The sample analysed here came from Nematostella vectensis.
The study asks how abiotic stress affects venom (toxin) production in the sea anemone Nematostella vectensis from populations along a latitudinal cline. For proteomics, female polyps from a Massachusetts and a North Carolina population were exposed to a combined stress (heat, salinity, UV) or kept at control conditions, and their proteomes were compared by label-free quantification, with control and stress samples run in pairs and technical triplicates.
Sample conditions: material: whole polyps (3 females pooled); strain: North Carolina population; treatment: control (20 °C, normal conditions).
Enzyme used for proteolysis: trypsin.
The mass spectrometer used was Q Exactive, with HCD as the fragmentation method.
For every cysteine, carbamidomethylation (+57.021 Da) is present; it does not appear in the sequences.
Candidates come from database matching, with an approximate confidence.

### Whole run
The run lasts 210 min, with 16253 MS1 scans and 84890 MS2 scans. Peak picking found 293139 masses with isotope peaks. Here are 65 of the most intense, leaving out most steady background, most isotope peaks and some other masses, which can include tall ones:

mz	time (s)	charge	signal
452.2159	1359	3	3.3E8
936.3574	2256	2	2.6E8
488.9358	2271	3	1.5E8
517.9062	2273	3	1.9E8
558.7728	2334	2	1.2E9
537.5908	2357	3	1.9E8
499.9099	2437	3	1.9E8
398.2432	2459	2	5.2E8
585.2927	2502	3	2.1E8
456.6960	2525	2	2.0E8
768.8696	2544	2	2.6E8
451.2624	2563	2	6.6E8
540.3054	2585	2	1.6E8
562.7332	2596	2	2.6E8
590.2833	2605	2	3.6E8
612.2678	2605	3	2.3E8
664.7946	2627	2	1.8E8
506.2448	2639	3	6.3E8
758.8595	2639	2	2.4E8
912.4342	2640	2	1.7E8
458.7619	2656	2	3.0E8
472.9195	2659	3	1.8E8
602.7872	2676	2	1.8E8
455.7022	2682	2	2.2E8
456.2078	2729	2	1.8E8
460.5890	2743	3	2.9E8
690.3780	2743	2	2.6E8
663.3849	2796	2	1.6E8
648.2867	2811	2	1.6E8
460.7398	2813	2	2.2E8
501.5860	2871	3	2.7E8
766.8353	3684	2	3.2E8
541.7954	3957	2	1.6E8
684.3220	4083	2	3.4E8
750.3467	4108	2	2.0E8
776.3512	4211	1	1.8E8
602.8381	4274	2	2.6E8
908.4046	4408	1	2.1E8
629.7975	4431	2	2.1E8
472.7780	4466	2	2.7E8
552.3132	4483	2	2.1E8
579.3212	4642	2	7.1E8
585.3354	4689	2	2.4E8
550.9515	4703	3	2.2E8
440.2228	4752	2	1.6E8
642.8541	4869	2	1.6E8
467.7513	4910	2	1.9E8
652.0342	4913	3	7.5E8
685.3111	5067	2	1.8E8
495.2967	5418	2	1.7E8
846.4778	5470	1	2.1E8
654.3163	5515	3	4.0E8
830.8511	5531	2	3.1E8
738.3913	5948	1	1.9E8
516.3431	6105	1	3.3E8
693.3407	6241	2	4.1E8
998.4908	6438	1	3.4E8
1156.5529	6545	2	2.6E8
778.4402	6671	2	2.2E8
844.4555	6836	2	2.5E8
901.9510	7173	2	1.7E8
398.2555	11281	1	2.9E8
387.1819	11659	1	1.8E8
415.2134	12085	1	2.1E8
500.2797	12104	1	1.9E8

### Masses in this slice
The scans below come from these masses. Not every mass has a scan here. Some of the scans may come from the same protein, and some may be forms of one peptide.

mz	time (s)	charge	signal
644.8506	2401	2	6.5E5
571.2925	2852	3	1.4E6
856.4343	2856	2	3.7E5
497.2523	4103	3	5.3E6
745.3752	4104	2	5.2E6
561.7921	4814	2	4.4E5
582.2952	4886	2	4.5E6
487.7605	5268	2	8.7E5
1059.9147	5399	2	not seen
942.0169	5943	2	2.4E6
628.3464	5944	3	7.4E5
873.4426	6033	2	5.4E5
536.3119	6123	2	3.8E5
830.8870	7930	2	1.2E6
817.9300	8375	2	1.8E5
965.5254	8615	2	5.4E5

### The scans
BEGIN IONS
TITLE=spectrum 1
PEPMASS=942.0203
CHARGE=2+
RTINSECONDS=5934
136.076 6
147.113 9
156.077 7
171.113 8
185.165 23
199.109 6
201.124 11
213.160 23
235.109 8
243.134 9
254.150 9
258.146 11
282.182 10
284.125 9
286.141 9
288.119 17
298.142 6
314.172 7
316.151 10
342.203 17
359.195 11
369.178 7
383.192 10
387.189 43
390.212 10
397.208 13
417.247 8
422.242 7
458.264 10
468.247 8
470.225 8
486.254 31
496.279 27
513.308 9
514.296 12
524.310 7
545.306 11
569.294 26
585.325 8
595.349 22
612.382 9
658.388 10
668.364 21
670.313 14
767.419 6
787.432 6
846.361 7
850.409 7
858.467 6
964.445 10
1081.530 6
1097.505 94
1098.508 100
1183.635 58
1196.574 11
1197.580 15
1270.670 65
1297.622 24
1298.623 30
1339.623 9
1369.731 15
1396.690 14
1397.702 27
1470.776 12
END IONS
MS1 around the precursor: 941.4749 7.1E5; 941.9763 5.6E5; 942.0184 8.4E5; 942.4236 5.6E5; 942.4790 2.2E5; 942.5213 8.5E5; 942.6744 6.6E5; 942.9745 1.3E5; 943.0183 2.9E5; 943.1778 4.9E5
Fragment annotation:
y1	147.113
y4	417.247
y5	545.306
y6	658.388
y7	787.432
y8	858.467
y11	1183.635
y12	1270.670
y13	1369.731
y14	1470.776
b2	213.160
b3	342.203
y2-NH3	258.146
b5-H2O	496.279
b6-H2O	595.349
a2	185.165
int LEA	314.172
int ATVS	359.195
int PDLA	397.208
Match: VLEATVSPDLAELQAAQK
Conf.: 99%
From: Importin N-terminal domain-containing protein (NEMVEDRAFT_v1g182805, A7RWP4)

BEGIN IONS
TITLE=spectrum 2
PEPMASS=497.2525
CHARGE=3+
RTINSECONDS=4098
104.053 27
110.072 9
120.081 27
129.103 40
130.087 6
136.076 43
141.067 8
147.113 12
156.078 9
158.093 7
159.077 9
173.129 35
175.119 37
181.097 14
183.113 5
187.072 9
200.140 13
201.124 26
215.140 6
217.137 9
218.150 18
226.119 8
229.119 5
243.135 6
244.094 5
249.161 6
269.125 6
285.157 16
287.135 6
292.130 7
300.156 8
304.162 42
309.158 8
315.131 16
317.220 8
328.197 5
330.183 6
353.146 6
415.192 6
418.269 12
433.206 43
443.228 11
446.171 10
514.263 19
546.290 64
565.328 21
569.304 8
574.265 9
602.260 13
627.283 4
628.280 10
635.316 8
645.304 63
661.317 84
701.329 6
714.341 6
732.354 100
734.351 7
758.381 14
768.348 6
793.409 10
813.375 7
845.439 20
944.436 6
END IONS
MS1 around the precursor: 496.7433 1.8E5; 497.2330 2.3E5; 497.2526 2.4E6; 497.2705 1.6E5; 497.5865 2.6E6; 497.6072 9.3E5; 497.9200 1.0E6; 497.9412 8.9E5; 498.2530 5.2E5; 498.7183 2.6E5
Fragment annotation:
y1	175.119
y2	304.162
y8	944.436
y11++	645.304
b2	201.124
b4	433.206
b5	546.290
b6	661.317
y1-NH3	158.093
y2-NH3	287.135
b2-H2O	183.113
b4-H2O	415.192
a2	173.129
int LT	215.140
int LD	229.119
imm(M)	104.053
Match: SLTMLDNNPVTER
Conf.: 95%
From: SUMO-activating enzyme subunit 1 (NEMVEDRAFT_v1g80438, A7RG90)

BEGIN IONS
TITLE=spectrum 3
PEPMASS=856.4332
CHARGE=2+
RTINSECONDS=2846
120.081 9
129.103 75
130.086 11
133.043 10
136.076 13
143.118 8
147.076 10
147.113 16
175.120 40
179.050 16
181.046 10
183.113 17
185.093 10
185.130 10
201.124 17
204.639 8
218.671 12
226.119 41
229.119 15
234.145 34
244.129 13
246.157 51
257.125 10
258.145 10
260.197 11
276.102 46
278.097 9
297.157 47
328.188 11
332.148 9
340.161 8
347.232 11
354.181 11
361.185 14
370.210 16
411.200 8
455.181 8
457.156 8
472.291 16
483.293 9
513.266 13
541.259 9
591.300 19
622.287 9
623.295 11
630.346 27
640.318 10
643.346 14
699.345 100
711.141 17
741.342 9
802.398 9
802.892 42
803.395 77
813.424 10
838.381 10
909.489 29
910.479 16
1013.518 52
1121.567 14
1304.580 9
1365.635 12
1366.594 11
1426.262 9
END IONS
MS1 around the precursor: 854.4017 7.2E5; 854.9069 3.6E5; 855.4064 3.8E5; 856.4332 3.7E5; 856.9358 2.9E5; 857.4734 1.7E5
Fragment annotation:
y1	147.113
y2	234.145
y3	347.232
y5	591.300
y9	1013.518
b6	699.345
b8	909.489
b10	1121.567
b12	1365.635
y1-H2O	129.103
y1-NH3	130.086
int PDED	457.156
Match: IQRGEDPLPDEDLSK
Conf.: 90%
From: Eukaryotic translation initiation factor 3 subunit H (v1g168210, A7SA47)

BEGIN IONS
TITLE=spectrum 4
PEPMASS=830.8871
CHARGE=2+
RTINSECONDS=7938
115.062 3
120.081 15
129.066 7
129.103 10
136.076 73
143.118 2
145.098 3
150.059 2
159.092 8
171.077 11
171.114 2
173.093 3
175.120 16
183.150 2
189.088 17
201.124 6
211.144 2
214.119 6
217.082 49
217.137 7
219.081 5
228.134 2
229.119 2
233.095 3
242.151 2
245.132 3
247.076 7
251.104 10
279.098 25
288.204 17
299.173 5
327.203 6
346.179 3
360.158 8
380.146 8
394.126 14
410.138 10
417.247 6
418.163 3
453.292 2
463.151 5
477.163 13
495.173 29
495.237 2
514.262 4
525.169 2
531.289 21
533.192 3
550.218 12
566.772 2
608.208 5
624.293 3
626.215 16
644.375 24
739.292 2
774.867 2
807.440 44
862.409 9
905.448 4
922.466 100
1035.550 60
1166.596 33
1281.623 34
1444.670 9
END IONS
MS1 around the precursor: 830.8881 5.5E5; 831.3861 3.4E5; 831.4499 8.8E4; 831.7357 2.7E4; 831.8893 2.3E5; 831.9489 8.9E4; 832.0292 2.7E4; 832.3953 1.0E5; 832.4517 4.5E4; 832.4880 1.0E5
Fragment annotation:
y1	175.120
y2	288.204
y3	417.247
y4	531.289
y5	644.375
y6	807.440
y7	922.466
y8	1035.550
y9	1166.596
y10	1281.623
y11	1444.670
b2	217.082
b3	380.146
b4	495.173
b5	626.215
b6	739.292
y4-NH3	514.262
b4-H2O	477.163
b5-H2O	608.208
a2	189.088
int ID-CO	201.124
int MI-CO	217.137
int DM-CO	219.081
int LN	228.134
int ID	229.119
int MI	245.132
int DM	247.076
int DY-CO	251.104
int DY	279.098
int DMI	360.158
int DYD	394.126
int YDM	410.138
int DYDM	525.169
imm(Y)	136.076
Match: TDYDMIDYLNELR
Conf.: 99%
From: Importin N-terminal domain-containing protein (NEMVEDRAFT_v1g182805, A7RWP4)

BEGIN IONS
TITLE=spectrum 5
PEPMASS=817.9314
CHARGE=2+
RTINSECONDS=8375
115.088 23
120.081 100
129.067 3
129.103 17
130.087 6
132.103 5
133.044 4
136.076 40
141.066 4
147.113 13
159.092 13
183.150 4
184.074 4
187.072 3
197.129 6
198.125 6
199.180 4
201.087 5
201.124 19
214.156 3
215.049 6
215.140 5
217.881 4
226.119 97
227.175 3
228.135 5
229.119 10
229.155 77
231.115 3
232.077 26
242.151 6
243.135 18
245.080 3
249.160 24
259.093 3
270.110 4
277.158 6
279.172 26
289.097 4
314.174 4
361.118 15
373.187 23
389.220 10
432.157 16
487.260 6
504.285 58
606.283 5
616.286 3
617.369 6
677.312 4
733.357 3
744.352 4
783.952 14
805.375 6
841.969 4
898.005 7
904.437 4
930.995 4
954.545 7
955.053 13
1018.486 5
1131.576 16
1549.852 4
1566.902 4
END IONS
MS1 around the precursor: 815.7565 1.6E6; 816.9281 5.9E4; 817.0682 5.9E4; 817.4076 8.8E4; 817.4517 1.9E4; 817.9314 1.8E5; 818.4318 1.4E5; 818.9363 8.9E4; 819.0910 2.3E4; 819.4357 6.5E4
Fragment annotation:
y1	132.103
y2	279.172
y4	504.285
y5	617.369
b2	277.158
b5	606.283
b6	677.312
b7	805.375
b8	904.437
b9	1018.486
b10	1131.576
y3-H2O	389.220
y4-NH3	487.260
a2	249.160
int PQF	373.187
imm(F)	120.081
imm(Y)	136.076
Match: YLEEAAQVNLPQFL
Conf.: 99%
From: Importin N-terminal domain-containing protein (NEMVEDRAFT_v1g182805, A7RWP4)

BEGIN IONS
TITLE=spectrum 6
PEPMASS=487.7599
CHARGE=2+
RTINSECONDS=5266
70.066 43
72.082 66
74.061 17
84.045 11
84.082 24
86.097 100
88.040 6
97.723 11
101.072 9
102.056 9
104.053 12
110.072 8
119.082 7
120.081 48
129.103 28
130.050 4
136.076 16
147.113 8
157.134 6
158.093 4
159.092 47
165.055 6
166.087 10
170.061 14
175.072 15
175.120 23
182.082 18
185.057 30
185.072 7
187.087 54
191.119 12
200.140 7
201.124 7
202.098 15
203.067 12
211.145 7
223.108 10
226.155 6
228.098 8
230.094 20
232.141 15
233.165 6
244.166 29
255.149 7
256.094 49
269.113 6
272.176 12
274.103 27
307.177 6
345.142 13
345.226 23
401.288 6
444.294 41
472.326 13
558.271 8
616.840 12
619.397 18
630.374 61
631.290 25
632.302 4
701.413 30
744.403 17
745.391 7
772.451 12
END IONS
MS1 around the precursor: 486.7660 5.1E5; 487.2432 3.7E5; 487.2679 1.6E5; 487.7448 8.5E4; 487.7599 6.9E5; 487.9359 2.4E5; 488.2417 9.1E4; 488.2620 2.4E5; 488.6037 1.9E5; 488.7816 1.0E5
Fragment annotation:
y1	175.120
y2	232.141
y3	345.226
y4	444.294
y5	630.374
y6	701.413
y7	772.451
b2	203.067
b3	274.103
b4	345.142
y1-NH3	158.093
y5-NH3++	307.177
b2-H2O	185.057
b3-H2O	256.094
a1	88.040
a2	175.072
imm(V)	72.082
imm(L/I)	86.097
imm(W)	159.092
Match: DSAAWVLGR
Conf.: 99%
From: Importin N-terminal domain-containing protein (NEMVEDRAFT_v1g182805, A7RWP4)

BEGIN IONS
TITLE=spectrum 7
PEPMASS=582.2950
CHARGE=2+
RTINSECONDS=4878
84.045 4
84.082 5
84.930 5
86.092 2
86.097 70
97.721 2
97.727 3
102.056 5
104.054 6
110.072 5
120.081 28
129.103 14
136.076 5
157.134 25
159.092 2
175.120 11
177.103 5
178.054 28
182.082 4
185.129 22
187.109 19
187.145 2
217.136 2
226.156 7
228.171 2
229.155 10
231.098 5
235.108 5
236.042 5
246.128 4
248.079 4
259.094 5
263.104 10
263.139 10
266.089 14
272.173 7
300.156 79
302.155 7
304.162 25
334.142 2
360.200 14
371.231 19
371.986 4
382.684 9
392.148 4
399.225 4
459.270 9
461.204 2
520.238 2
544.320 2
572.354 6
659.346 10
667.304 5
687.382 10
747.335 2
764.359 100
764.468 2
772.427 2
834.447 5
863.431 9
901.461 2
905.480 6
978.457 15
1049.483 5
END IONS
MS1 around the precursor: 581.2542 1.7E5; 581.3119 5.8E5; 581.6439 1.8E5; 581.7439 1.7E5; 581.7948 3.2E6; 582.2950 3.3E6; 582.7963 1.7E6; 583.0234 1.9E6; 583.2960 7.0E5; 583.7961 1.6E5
Fragment annotation:
y1	175.120
y3	360.200
y4	459.270
y5	572.354
y6	687.382
y7	834.447
y8	905.480
b2	259.094
a1	102.056
a2	231.098
int AFD	334.142
imm(E-H2O)	84.045
imm(L/I)	86.097
imm(F)	120.081
Match: EEAFDLVGQR
Conf.: 99%
From: Acyl-coenzyme A oxidase (NEMVEDRAFT_v1g170851, A7SI32)

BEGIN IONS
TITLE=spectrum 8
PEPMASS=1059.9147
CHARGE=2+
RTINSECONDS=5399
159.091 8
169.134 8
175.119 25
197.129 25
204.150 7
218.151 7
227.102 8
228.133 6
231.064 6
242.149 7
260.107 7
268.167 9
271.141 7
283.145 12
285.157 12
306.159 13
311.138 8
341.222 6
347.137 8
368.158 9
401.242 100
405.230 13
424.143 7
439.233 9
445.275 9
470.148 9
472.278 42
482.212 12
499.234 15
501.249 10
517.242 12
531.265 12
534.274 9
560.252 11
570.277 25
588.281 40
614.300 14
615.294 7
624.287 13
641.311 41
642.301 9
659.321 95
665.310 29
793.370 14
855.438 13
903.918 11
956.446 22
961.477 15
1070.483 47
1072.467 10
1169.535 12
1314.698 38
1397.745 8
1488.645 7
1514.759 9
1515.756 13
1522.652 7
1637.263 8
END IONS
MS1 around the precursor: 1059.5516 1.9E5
Fragment annotation:
y1	175.119
y2	306.159
y3	405.230
y4	534.274
y5	665.310
y6	793.370
y7	956.446
y8	1070.483
y9	1169.535
y4-NH3	517.242
b5-H2O	470.148
Match: AGDDEDDDDVNYQMEVMR with an M+2 precursor
Conf.: 99%
From: Eukaryotic translation initiation factor 3 subunit H (v1g168210, A7SA47)

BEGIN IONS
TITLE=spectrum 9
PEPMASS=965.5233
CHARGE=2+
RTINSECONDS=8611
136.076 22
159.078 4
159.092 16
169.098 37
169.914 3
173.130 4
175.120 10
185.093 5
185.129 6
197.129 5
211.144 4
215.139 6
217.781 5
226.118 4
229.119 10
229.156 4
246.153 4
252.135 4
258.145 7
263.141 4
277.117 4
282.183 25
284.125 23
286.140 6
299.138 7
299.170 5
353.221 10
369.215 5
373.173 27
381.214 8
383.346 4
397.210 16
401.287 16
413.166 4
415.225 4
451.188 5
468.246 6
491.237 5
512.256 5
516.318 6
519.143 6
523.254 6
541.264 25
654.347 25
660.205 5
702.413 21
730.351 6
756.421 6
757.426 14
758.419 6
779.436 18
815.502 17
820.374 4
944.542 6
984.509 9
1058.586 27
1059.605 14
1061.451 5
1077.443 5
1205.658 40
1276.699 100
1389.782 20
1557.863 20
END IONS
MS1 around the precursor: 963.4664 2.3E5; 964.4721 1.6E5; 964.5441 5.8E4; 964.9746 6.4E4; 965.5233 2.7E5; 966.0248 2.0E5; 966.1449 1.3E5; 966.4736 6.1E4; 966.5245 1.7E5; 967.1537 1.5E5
Fragment annotation:
y1	175.120
y3	401.287
y4	516.318
y6	702.413
y7	815.502
y8	944.542
y9	1058.586
y10	1205.658
y11	1276.699
y12	1389.782
y14	1557.863
y14++	779.436
b3	258.145
b4	373.173
b6	541.264
b7	654.347
b6-H2O	523.254
int PA	169.098
int AI	185.129
int ID	229.119
int PAI	282.183
int DPA	284.125
int GID	286.140
int PAIA	353.221
int IDPA	397.210
Match: SGIDPAIAFNELSVDLIR
Conf.: 99%
From: Acyl-coenzyme A oxidase (NEMVEDRAFT_v1g170851, A7SI32)

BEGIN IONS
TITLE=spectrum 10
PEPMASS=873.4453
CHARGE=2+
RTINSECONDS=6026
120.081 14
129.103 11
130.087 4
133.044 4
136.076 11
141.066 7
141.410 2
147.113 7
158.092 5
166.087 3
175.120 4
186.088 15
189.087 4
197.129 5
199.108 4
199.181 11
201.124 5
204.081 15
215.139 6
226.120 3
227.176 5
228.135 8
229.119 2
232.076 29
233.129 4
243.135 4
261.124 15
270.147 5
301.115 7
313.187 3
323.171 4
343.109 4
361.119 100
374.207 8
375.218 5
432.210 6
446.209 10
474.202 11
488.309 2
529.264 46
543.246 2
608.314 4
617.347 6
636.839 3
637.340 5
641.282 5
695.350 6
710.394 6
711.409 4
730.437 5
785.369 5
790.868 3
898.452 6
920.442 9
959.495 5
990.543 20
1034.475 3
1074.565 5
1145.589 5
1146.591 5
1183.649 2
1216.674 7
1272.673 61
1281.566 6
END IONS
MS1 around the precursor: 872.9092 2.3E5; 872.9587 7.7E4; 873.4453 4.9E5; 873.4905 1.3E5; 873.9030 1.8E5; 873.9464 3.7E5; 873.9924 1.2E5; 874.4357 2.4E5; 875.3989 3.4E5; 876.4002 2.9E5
Fragment annotation:
y1	147.113
y4	488.309
y5	617.347
y6	730.437
y9	1074.565
y11	1272.673
y11++	636.839
b2	232.076
b3	361.119
b4	474.202
y1-H2O	129.103
y1-NH3	130.087
b3-H2O	343.109
a1	133.044
a2	204.081
a4	446.209
int PT	199.108
int II-CO	199.181
int DL-CO	201.124
int EI-CO	215.139
int II	227.176
int DL	229.119
int EI	243.135
int PTTQD	543.246
Match: CAEIPTTQDLEIIDK
Conf.: 99%
From: Importin N-terminal domain-containing protein (NEMVEDRAFT_v1g182805, A7RWP4)

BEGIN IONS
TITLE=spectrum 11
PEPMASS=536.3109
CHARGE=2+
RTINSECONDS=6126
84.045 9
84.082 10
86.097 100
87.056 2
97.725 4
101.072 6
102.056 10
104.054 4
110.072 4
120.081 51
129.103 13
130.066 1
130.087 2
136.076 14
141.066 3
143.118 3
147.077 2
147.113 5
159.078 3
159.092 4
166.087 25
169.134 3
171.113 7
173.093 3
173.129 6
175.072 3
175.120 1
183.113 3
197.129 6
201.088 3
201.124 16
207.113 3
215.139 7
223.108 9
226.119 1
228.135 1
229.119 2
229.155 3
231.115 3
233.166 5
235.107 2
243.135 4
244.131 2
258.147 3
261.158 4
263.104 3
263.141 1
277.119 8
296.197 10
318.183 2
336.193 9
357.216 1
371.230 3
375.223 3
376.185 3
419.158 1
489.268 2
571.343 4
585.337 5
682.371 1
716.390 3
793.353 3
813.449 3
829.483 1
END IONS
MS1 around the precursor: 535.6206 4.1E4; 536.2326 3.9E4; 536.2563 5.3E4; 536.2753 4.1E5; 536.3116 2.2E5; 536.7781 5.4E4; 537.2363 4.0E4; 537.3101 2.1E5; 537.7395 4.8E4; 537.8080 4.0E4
Fragment annotation:
y1	147.113
y3	261.158
y4	376.185
y5	489.268
y7	716.390
y8	829.483
b2	243.135
y1-H2O	129.103
y1-NH3	130.087
y3-NH3	244.131
a1	102.056
a2	215.139
imm(E-H2O)	84.045
imm(K-NH3)	84.082
imm(L/I)	86.097
imm(N)	87.056
Match: ELINLLDGGK
Conf.: 80%
Could also be: anything else [20%]
From: Acyl-coenzyme A oxidase (NEMVEDRAFT_v1g170851, A7SI32), if the peptide is right

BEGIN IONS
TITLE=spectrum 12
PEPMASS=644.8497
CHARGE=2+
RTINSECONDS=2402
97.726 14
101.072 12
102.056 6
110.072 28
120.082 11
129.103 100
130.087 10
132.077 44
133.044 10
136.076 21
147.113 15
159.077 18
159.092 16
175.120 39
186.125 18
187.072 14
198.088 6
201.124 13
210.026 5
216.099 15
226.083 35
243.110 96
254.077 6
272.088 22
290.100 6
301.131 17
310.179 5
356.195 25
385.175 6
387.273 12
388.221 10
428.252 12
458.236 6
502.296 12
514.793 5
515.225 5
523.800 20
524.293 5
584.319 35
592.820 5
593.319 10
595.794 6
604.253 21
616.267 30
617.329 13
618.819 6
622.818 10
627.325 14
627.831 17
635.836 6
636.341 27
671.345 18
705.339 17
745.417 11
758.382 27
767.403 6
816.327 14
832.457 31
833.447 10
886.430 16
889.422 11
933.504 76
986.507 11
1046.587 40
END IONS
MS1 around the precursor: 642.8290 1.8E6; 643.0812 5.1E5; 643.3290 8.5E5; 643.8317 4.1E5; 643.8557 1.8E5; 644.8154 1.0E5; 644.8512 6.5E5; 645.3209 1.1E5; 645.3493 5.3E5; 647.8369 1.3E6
Fragment annotation:
y1	175.120
y3	387.273
y4	502.296
y5	617.329
y6	745.417
y7	832.457
y8	933.504
y9	1046.587
y9++	523.800
b2	243.110
b3	356.195
y9-H2O++	514.793
b2-NH3	226.083
p-NH3++	636.341
imm(Q)	101.072
Match: NQLTSKDDIVR
Conf.: 99%
From: Importin N-terminal domain-containing protein (NEMVEDRAFT_v1g182805, A7RWP4)

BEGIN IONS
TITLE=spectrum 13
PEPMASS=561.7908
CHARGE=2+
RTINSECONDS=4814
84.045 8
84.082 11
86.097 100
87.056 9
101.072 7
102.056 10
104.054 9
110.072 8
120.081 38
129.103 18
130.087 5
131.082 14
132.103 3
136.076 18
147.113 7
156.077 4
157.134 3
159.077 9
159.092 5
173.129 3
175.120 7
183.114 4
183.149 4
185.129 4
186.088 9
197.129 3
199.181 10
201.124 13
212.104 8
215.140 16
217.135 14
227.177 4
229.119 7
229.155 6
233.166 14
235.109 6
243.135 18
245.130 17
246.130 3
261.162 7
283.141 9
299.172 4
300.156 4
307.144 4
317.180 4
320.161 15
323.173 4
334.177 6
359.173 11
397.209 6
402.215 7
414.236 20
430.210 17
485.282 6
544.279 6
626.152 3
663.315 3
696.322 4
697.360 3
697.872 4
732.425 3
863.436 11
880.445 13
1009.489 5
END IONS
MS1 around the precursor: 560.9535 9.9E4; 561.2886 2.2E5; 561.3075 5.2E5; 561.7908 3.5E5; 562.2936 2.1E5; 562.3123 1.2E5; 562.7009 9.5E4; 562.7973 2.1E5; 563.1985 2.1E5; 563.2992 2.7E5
Fragment annotation:
y1	147.113
y6	696.322
y8	880.445
y9	1009.489
b2	243.135
y1-H2O	129.103
y1-NH3	130.087
y2-NH3	201.124
a2	215.140
int ALD	300.156
imm(E-H2O)	84.045
imm(K-NH3)	84.082
imm(L/I)	86.097
imm(E)	102.056
imm(F)	120.081
Match: IEALDTDFAK
Conf.: 65%
Could also be: anything else [35%]
From: Acyl-coenzyme A oxidase (NEMVEDRAFT_v1g170851, A7SI32), if the peptide is right

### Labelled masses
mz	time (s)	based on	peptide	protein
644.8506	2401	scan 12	NQLTSKDDIVR	Importin N-terminal domain-containing protein (A7RWP4)
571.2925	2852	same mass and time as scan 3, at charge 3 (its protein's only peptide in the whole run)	IQRGEDPLPDEDLSK	v1g168210 (rests on one peptide)
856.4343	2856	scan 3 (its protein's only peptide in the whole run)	IQRGEDPLPDEDLSK	v1g168210 (rests on one peptide)
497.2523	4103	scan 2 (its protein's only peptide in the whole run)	SLTMLDNNPVTER	SUMO-activating enzyme subunit 1 (A7RG90) (rests on one peptide)
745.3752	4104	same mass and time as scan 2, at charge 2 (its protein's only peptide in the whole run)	SLTMLDNNPVTER	SUMO-activating enzyme subunit 1 (A7RG90) (rests on one peptide)
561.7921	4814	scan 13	IEALDTDFAK (uncertain)	Acyl-coenzyme A oxidase (A7SI32), if the peptide is right
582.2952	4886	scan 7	EEAFDLVGQR	Acyl-coenzyme A oxidase (A7SI32)
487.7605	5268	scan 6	DSAAWVLGR	Importin N-terminal domain-containing protein (A7RWP4)
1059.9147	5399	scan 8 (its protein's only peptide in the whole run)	AGDDEDDDDVNYQMEVMR with an M+2 precursor	v1g168210 (rests on one peptide)
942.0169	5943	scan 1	VLEATVSPDLAELQAAQK	Importin N-terminal domain-containing protein (A7RWP4)
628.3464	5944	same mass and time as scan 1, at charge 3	VLEATVSPDLAELQAAQK	Importin N-terminal domain-containing protein (A7RWP4)
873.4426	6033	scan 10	CAEIPTTQDLEIIDK	Importin N-terminal domain-containing protein (A7RWP4)
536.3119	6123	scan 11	ELINLLDGGK (uncertain)	Acyl-coenzyme A oxidase (A7SI32), if the peptide is right
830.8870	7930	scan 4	TDYDMIDYLNELR	Importin N-terminal domain-containing protein (A7RWP4)
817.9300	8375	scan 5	YLEEAAQVNLPQFL	Importin N-terminal domain-containing protein (A7RWP4)
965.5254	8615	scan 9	SGIDPAIAFNELSVDLIR	Acyl-coenzyme A oxidase (A7SI32)

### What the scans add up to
- Scans 1, 4, 5, 6, 10 and 12: 6 peptides of Importin N-terminal domain-containing protein (NEMVEDRAFT_v1g182805, A7RWP4). These scans cover residues 6-37, 63-73, 118-132, 425-433 and 750-762 of its 875 residues.
- Scans 3 and 8: 2 peptides of Eukaryotic translation initiation factor 3 subunit H (v1g168210, A7SA47). These scans cover residues 68-85 and 269-283 of its 332 residues.
- Scans 7 and 9: 2 peptides of Acyl-coenzyme A oxidase (NEMVEDRAFT_v1g170851, A7SI32). These scans cover residues 57-66 and 505-522 of its 662 residues. Scans 11 and 13 may belong here too.